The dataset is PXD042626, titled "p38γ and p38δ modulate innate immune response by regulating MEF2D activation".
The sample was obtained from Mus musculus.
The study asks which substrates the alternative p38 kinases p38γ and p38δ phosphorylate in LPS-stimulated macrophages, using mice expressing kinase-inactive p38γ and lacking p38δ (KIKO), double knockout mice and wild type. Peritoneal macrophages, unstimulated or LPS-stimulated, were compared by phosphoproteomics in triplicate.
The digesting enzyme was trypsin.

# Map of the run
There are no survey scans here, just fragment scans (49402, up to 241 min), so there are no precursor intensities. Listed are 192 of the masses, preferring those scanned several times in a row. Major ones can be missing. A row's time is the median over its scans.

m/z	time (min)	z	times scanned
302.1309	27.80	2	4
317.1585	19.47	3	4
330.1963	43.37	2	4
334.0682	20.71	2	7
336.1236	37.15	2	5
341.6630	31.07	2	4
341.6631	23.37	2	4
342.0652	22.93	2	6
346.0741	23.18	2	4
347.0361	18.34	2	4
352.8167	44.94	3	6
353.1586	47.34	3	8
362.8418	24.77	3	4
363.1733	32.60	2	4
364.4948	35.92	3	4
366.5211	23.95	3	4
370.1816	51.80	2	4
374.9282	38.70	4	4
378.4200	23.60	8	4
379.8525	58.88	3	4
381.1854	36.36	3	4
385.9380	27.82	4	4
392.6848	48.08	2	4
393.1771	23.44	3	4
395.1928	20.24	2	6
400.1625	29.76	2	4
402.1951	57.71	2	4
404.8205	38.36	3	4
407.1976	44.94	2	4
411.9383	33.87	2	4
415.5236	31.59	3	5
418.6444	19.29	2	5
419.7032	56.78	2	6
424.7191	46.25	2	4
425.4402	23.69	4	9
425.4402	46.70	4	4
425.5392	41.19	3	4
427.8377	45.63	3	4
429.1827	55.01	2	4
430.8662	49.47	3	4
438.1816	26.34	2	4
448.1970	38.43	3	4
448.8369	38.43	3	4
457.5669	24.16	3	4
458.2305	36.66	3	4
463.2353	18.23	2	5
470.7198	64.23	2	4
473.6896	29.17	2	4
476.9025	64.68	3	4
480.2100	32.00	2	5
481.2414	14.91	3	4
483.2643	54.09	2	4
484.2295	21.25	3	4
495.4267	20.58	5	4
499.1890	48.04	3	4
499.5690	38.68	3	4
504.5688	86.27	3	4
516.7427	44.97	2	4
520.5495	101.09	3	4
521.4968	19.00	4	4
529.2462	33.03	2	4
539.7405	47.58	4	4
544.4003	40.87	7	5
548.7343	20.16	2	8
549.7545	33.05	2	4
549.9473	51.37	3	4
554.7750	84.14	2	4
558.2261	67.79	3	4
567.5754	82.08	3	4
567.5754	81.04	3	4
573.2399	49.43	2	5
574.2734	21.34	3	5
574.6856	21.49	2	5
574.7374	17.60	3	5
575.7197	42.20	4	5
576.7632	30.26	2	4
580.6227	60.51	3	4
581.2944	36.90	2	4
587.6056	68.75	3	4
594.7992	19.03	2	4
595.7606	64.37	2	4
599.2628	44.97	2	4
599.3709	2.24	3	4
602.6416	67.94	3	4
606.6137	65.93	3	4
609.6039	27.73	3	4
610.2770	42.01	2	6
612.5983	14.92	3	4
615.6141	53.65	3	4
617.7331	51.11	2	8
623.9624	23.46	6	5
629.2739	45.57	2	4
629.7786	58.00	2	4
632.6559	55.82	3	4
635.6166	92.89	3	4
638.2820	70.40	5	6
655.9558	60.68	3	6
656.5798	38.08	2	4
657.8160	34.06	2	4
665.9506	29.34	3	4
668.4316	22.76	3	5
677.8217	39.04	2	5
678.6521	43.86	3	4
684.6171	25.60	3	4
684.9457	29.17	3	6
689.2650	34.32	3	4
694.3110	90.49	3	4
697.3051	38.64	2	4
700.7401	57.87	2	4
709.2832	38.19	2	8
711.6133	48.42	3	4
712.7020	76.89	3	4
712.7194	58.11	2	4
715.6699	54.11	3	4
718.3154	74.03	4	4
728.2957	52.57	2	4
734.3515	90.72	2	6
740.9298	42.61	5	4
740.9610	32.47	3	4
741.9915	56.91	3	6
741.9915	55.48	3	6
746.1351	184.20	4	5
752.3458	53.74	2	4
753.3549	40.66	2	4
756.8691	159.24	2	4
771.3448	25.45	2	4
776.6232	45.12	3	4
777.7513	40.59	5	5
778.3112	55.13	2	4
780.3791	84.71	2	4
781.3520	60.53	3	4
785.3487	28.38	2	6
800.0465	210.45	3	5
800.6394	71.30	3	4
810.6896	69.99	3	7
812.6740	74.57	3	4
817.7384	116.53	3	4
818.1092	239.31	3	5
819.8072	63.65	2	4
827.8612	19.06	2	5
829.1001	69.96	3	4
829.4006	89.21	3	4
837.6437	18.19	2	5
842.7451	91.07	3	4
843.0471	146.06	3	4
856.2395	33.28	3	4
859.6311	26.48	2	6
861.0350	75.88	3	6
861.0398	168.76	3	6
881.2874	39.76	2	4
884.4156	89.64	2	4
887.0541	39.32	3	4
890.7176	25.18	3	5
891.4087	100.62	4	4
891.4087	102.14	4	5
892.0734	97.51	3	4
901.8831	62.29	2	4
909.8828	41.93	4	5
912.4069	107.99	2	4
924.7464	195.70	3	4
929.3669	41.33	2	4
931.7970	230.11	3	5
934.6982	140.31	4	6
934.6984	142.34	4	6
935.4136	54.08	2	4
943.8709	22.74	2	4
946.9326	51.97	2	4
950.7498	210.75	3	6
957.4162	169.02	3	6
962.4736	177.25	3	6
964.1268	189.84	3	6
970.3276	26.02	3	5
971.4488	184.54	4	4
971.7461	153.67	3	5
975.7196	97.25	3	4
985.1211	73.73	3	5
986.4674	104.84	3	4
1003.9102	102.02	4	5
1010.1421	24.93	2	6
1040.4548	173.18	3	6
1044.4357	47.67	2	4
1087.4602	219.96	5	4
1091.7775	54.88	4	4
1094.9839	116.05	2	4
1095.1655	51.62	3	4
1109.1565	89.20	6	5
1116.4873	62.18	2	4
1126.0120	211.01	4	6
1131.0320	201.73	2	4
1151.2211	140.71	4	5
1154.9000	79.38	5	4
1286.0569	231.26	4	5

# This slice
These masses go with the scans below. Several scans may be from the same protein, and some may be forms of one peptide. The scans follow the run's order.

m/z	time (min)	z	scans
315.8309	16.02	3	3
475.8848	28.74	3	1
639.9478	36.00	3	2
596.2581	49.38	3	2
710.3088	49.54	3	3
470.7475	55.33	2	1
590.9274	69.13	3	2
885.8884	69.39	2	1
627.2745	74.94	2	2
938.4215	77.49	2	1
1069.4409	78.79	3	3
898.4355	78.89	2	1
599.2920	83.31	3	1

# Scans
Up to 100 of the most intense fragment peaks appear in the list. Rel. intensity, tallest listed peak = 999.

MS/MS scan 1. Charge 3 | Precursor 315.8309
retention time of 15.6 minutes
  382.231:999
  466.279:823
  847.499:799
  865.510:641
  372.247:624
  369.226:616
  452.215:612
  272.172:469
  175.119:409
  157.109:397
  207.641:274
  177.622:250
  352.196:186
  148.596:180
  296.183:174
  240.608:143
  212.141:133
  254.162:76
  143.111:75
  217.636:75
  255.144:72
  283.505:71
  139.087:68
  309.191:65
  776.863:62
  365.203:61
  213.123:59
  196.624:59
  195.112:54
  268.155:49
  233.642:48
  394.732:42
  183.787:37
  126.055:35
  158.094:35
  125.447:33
Peak labels: 175.119 y1 +R, 272.172 y2 +P, 369.226 y3 +P, 466.279 y4 +P, 233.642 y4++, 157.109 b2++ +RR, 240.608 b3++ +S[+79.9663], 158.094 y1-NH3, 254.162 y2-H2O, 255.144 y2-NH3, 352.196 y3-NH3, 268.155 y5-H3PO4++, 296.183 b2-NH3, 148.596 b2-NH3++, 382.231 b3-H3PO4, 452.215 a3, 195.112 PP internal
Interpretation: RRS[+79.9663]PPPR
Certainty: high

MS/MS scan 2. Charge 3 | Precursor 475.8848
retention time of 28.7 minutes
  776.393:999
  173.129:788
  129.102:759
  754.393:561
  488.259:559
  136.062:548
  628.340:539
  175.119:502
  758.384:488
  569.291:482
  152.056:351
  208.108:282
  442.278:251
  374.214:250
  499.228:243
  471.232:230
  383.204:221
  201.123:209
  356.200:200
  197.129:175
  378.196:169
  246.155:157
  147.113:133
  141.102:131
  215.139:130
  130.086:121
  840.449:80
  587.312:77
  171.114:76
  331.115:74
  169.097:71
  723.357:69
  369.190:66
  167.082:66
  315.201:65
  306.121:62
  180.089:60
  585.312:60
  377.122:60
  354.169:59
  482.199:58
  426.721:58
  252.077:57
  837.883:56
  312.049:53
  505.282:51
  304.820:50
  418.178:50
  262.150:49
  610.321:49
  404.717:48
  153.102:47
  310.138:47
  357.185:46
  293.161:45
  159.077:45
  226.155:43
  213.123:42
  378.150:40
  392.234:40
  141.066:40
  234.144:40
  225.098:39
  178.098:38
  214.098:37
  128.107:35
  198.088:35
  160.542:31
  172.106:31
Peak labels: 175.119 y1 +R, 246.155 y2 +A, 374.214 y3 +Q, 488.259 y4 +N, 585.312 y5 +P, 293.161 y5++, 587.312 b5, 357.185 y3-NH3, 471.232 y4-NH3, 569.291 b5-H2O, 215.139 a2
Interpretation: ELKTDSS[+79.9663]PNQAR
Certainty: low
Alternatives: ELKTDS[+79.9663]SPNQAR - low; ELKT[+79.9663]DSSPNQAR - very low
Same sequence; the site is what is uncertain.

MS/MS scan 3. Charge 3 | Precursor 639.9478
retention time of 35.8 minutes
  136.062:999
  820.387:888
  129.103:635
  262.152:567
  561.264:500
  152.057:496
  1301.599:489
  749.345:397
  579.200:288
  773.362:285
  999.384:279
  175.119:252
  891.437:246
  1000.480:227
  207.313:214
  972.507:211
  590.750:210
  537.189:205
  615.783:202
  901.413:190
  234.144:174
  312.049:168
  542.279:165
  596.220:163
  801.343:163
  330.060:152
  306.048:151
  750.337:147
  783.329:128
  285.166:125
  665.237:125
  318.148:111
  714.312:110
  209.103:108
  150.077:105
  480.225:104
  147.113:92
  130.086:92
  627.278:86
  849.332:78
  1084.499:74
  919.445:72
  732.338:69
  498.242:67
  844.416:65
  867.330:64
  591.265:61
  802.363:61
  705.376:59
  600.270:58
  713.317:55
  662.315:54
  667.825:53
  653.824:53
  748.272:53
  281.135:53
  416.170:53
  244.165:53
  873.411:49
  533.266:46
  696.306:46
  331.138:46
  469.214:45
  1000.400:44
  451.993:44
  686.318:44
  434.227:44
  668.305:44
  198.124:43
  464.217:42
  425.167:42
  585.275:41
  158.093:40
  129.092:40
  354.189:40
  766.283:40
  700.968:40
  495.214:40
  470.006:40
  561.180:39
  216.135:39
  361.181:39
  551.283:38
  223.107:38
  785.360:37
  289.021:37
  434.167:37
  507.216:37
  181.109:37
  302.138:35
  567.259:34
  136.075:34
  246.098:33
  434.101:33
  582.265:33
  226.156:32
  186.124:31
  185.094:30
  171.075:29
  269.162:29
Peak labels: 175.119 y1 +R, 262.152 y2 +S, 464.217 y4 +SD, 561.264 y5 +P, 281.135 y5++, 662.315 y6 +T, 749.345 y7 +S, 820.387 y8 +A, 919.445 y9 +V, 285.166 b2 +RQ, 596.220 b5 +S[+79.9663]SG, 999.384 b9, 158.093 y1-NH3, 802.363 y8-H2O, 354.189 b3-H3PO4, 498.242 b5-H3PO4, 579.200 b5-NH3, 585.275 b6-H3PO4, 665.237 b6-H2O, 686.318 b7-H3PO4, 766.283 b7-H2O, 867.330 b8-H2O, 434.167 b8-H2O++, 901.413 b9-H3PO4, 1000.480 b10-H3PO4
Interpretation: RQS[+79.9663]SGSTTNVASTPSDSR
Certainty: medium
Alternatives: RQSS[+79.9663]GSTTNVASTPSDSR - very low
Same sequence; the site is what is uncertain.

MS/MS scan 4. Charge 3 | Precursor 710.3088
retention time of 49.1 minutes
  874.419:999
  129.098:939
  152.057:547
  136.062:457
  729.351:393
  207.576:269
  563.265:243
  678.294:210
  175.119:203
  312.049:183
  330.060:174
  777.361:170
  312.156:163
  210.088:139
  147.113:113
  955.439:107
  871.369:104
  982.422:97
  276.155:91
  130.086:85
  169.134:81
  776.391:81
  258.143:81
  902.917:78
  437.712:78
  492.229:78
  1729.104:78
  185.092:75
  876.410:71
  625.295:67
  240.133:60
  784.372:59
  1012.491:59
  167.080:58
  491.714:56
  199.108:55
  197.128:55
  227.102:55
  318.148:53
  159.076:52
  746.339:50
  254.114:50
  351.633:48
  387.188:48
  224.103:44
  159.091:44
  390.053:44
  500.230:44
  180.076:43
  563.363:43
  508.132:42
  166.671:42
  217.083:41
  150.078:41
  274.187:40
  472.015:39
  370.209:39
Peak labels: 147.113 y1 +K, 276.155 y2 +E, 492.229 y4 +SE, 563.265 y5 +A, 678.294 y6 +D, 777.361 y7 +V, 874.419 y8 +P, 437.712 y8++, 159.076 b2 +AS, 130.086 y1-NH3, 258.143 y2-H2O, 387.188 y3-H2O, 312.156 PVD internal, 370.209 PSGK internal
Interpretation: ASS[+79.9663]PSGKMDGEKPVDASEEK
Certainty: medium
Alternatives: ASSPS[+79.9663]GKMDGEKPVDASEEK - very low
Same sequence; the site is what is uncertain.

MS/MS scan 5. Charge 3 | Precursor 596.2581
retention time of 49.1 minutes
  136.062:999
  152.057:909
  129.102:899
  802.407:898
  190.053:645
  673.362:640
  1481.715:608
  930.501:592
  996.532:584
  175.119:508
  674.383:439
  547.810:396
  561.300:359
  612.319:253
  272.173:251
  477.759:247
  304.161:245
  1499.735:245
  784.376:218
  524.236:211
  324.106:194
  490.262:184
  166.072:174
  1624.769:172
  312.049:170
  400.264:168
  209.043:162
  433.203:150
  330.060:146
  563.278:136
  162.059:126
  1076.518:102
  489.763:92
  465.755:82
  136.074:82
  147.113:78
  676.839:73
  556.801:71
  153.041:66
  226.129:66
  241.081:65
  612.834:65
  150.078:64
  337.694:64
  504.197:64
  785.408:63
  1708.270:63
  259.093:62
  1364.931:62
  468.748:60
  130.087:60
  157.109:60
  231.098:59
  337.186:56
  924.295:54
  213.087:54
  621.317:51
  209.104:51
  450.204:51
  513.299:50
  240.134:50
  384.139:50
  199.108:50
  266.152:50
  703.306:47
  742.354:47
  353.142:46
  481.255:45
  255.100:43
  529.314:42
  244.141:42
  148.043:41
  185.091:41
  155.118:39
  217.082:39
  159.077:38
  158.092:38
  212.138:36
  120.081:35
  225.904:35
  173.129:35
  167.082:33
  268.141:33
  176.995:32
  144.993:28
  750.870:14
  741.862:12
Peak labels: 175.119 y1 +R, 272.173 y2 +P, 400.264 y3 +K, 529.314 y4 +E, 673.362 y6 +GS, 337.186 y6++, 802.407 y7 +E, 930.501 y8 +K, 465.755 y8++, 190.053 b1 +[+42.0106]-M[+15.9949], 157.109 y1-H2O, 158.092 y1-NH3, 1499.735 y13-H3PO4, 255.100 b2-CH4SO, 384.139 b3-CH4SO, 162.059 a1
Interpretation: [+42.0106]-M[+15.9949]EEES[+79.9663]IKEGSEKPR
Certainty: high

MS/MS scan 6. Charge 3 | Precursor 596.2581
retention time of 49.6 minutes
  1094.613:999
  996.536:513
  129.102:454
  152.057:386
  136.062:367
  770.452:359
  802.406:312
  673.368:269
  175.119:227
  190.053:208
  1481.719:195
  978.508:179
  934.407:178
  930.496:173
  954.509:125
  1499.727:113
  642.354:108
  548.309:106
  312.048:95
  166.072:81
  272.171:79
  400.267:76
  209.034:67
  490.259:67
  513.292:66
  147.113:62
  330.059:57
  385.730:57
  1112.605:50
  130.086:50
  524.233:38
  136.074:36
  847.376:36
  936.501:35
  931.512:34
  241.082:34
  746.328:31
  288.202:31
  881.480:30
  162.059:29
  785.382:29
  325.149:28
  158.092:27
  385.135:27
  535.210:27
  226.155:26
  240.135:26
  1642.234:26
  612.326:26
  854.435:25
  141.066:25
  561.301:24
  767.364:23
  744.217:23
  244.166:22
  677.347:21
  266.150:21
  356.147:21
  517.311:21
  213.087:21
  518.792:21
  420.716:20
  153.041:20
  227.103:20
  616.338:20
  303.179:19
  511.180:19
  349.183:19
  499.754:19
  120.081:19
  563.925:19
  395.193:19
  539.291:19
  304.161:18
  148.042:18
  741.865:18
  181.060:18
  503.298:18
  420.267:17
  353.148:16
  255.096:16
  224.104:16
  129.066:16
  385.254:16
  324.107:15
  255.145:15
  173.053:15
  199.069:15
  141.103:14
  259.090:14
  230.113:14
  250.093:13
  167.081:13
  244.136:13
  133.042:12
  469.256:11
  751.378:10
Same precursor as scan 5. Shared peaks include that scan's b1, y1, y2, y3, y6, y7 and y8.
Peak labels: 175.119 y1 +R, 272.171 y2 +P, 400.267 y3 +K, 616.338 y5 +SE, 673.368 y6 +G, 802.406 y7 +E, 930.496 y8 +K, 190.053 b1 +[+42.0106]-M[+15.9949], 158.092 y1-NH3, 255.145 y2-NH3, 785.382 y7-NH3, 513.292 y9-H2O++, 1112.605 y10-H3PO4, 1499.727 y13-H3PO4, 255.096 b2-CH4SO, 162.059 a1
Interpretation: [+42.0106]-M[+15.9949]EEES[+79.9663]IKEGSEKPR
Certainty: high

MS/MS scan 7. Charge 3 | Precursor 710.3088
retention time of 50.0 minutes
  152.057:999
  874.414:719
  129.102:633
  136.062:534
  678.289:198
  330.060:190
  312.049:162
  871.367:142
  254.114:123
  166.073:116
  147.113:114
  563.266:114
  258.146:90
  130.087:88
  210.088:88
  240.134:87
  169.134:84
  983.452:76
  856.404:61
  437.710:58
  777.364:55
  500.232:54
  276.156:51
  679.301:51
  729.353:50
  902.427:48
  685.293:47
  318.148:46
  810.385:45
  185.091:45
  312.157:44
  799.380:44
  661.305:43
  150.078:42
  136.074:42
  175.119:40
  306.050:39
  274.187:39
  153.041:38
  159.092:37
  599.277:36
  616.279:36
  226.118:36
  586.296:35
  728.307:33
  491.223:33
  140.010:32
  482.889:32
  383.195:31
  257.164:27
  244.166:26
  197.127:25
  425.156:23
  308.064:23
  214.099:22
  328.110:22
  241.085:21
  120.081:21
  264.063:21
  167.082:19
Peak labels: 147.113 y1 +K, 276.156 y2 +E, 563.266 y5 +ASE, 678.289 y6 +D, 777.364 y7 +V, 874.414 y8 +P, 437.710 y8++, 810.385 y15++, 902.427 y17++ +PS, 129.102 y1-H2O, 130.087 y1-NH3, 258.146 y2-H2O, 856.404 y8-H2O, 308.064 b3-H2O, 312.157 PVD internal, 383.195 PVDA internal, 616.279 PSGKMD internal
Interpretation: ASS[+79.9663]PSGKMDGEKPVDASEEK
Certainty: medium
Alternatives: AS[+79.9663]SPSGKMDGEKPVDASEEK - very low
Same sequence; the site is what is uncertain.

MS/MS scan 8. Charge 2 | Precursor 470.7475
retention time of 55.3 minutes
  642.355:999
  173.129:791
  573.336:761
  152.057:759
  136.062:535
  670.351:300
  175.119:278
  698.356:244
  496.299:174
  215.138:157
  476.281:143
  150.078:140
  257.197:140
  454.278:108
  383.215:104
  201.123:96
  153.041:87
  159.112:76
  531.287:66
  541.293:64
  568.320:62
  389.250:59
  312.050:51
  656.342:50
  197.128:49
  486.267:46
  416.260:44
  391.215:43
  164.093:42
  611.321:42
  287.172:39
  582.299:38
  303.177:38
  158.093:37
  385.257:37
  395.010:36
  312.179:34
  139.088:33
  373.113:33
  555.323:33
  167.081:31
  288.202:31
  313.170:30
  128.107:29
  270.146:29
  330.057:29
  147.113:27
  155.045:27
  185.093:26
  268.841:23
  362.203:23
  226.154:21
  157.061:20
Peak labels: 175.119 y1 +R, 312.179 y2 +H, 383.215 y3 +A, 496.299 y4 +I, 611.321 y5 +D, 698.356 y6 +S, 158.093 y1-NH3, 215.138 a2
Interpretation: ELSDIAHR
Certainty: fairly high

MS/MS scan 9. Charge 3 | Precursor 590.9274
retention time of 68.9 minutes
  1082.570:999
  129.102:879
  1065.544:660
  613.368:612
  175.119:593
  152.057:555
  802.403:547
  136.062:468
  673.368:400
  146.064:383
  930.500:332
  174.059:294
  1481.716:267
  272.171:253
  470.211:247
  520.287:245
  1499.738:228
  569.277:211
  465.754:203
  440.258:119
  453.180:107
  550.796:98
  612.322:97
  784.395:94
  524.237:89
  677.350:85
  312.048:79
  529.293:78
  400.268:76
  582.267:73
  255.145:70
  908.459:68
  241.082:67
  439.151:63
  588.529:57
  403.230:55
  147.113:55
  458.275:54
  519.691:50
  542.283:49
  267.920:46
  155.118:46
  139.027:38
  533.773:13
Against scan 5, the neutral mass is about 15.99 Da lighter. Shared peaks include that scan's y1, y2, y3, y6, y7, y8 and y8++. Moved by the same mass: scan 5's b1 to 174.059.
Peak labels: 175.119 y1 +R, 272.171 y2 +P, 400.268 y3 +K, 673.368 y6 +GSE, 802.403 y7 +E, 930.500 y8 +K, 465.754 y8++, 174.059 b1 +[+42.0106]-M, 255.145 y2-NH3, 784.395 y7-H2O, 1499.738 y13-H3PO4, 146.064 a1
Interpretation: [+42.0106]-MEEES[+79.9663]IKEGSEKPR
Certainty: high

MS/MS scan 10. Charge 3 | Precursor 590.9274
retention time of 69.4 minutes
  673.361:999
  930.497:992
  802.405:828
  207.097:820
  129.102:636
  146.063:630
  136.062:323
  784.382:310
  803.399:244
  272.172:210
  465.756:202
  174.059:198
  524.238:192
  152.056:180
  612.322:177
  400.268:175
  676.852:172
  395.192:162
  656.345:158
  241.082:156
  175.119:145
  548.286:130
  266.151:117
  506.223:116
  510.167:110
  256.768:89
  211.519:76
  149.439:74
The same precursor as scan 9 and at about the same time. The peaks in common include scan 9's b1, y1, y2, y3, y6, y7, y8 and y8++.
Peak labels: 175.119 y1 +R, 272.172 y2 +P, 400.268 y3 +K, 673.361 y6 +GSE, 802.405 y7 +E, 930.497 y8 +K, 465.756 y8++, 174.059 b1 +[+42.0106]-M, 656.345 y6-NH3, 146.063 a1
Interpretation: [+42.0106]-MEEES[+79.9663]IKEGSEKPR
Certainty: high

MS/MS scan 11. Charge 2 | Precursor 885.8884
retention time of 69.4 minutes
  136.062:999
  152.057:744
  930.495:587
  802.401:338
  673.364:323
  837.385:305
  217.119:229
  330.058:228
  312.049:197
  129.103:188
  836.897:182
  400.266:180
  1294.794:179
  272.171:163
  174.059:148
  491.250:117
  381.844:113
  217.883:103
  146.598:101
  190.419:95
Same neutral mass as scan 9, at another charge. Shared peaks include that scan's b1, y2, y3, y6, y7 and y8.
Peak labels: 272.171 y2 +PR, 400.266 y3 +K, 673.364 y6 +GSE, 802.401 y7 +E, 930.495 y8 +K, 174.059 b1 +[+42.0106]-M, 836.897 parent-H3PO4++
Interpretation: [+42.0106]-MEEES[+79.9663]IKEGSEKPR
Certainty: fairly high

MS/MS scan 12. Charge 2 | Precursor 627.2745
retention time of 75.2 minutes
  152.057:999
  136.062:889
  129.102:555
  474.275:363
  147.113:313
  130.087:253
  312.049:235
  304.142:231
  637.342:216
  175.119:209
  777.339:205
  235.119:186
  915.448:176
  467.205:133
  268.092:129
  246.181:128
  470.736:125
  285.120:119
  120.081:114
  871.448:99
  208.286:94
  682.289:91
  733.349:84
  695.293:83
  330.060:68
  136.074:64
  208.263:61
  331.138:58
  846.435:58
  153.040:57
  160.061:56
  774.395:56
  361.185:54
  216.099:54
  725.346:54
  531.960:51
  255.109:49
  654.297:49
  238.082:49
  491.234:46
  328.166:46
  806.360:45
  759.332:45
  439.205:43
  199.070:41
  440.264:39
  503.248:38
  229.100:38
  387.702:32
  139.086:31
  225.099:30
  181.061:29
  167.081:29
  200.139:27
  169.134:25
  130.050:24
Peak labels: 147.113 y1 +K, 246.181 y2 +V, 474.275 y4 +PM, 637.342 y5 +Y, 774.395 y6 +H, 387.702 y6++, 871.448 y7 +P, 216.099 b2 +SQ, 129.102 y1-H2O, 130.087 y1-NH3, 470.736 y8-H3PO4++, 199.070 b2-NH3, 285.120 b3-H3PO4, 682.289 b6-H3PO4, 328.166 PMV internal, 491.234 YPMV internal, 725.346 PHYPMV internal, 136.074 immonium Y
Interpretation: SQS[+79.9663]PHYPMVK
Certainty: high

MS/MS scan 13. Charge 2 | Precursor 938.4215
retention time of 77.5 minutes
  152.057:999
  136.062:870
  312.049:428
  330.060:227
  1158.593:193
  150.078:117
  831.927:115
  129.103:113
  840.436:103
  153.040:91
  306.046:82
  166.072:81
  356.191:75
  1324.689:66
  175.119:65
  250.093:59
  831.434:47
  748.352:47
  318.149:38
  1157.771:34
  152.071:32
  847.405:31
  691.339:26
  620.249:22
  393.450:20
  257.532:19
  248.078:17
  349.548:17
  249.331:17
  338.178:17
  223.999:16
Peak labels: 175.119 y1 +R, 691.339 y6, 748.352 y7 +G, 1158.593 y11, 1324.689 y13-H3PO4, 356.191 b4-H3PO4, 620.249 b6-H3PO4
Interpretation: KASS[+79.9663]PS[+79.9663]PLTVGTAESQR
Certainty: medium
Alternatives: KAS[+79.9663]SPS[+79.9663]PLTVGTAESQR - very low
Same sequence; the site is what is uncertain.

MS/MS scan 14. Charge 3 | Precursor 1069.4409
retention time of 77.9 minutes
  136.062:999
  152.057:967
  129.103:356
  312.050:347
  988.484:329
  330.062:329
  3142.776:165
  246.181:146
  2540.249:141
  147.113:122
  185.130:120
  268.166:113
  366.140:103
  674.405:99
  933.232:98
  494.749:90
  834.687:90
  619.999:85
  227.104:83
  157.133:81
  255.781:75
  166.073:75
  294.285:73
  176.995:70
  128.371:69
Peak labels: 147.113 y1 +K, 246.181 y2 +V, 988.484 y9, 494.749 y9++, 185.130 b2 +AL, 366.140 b3 +T[+79.9663], 129.103 y1-H2O, 268.166 b3-H3PO4, 157.133 a2
Interpretation: ALT[+79.9663]PDSASSGANPESQEDAET[+79.9663]PAKEDSDVK
Certainty: very low
Alternatives: ALT[+79.9663]PDSASSGANPES[+79.9663]QEDAETPAKEDSDVK - very low; ALT[+79.9663]PDSAS[+79.9663]SGANPESQEDAETPAKEDSDVK - very low; ALT[+79.9663]PDSASS[+79.9663]GANPESQEDAETPAKEDSDVK - very low
Same sequence; the site is what is uncertain.

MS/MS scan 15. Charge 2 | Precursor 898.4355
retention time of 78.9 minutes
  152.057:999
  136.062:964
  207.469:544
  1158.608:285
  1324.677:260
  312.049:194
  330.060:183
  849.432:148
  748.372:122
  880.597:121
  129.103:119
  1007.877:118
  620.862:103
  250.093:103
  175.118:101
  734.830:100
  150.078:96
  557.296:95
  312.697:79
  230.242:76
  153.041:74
Peak labels: 175.118 y1 +R, 748.372 y7, 1158.608 y11, 1324.677 y13-H3PO4, 849.432 parent-H3PO4++
Interpretation: KASSPS[+79.9663]PLTVGTAESQR
Certainty: medium
Alternatives: KASS[+79.9663]PSPLTVGTAESQR - very low
Same sequence; the site is what is uncertain.

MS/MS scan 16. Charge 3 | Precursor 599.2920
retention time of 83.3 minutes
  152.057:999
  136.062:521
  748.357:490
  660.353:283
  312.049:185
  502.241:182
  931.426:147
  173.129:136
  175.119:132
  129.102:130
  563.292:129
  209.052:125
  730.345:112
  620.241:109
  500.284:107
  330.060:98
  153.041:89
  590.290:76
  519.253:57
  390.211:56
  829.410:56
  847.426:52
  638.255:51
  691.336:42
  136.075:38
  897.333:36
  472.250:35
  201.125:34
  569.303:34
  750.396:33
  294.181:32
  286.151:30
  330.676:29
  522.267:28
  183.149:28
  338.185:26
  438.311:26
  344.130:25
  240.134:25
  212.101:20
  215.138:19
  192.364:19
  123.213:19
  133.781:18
Peak labels: 175.119 y1 +R, 390.211 y3 +SQ, 519.253 y4 +E, 590.290 y5 +A, 691.336 y6 +T, 748.357 y7 +G, 847.426 y8 +V, 638.255 b6, 286.151 y2-NH3, 730.345 y7-H2O, 829.410 y8-H2O, 620.241 b6-H2O, 931.426 b9-H2O
Interpretation: KASS[+79.9663]PSPLTVGTAESQR
Certainty: low
Alternatives: KASSPS[+79.9663]PLTVGTAESQR - very low; KAS[+79.9663]SPSPLTVGTAESQR - very low
Same sequence; the site is what is uncertain.

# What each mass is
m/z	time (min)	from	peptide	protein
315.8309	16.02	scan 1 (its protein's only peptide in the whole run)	RRS[+79.9663]PPPR	Srsf3 (rests on one peptide)
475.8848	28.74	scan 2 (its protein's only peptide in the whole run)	ELKTDSS[+79.9663]PNQAR (site uncertain)	Ptbp1 (rests on one peptide)
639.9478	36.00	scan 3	RQS[+79.9663]SGSTTNVASTPSDSR (site uncertain)	Clasp1
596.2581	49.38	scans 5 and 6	[+42.0106]-M[+15.9949]EEES[+79.9663]IKEGSEKPR	Plekho2
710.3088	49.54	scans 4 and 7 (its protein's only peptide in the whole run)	ASS[+79.9663]PSGKMDGEKPVDASEEK (site uncertain)	Tars1 (rests on one peptide)
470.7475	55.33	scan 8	ELSDIAHR	Aldoa
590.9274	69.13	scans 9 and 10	[+42.0106]-MEEES[+79.9663]IKEGSEKPR	Plekho2
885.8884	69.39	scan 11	[+42.0106]-MEEES[+79.9663]IKEGSEKPR	Plekho2
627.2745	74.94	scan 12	SQS[+79.9663]PHYPMVK	Snip1
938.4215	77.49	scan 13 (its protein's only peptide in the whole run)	KASS[+79.9663]PS[+79.9663]PLTVGTAESQR (site uncertain)	Dcp1a (rests on one peptide)
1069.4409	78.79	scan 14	ALT[+79.9663]PDSASSGANPESQEDAET[+79.9663]PAKEDSDVK (only a guess)	Plekho2, if the peptide is right
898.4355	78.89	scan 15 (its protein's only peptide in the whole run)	KASSPS[+79.9663]PLTVGTAESQR (site uncertain)	Dcp1a (rests on one peptide)
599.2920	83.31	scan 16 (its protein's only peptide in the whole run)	KASS[+79.9663]PSPLTVGTAESQR (site uncertain)	Dcp1a (rests on one peptide)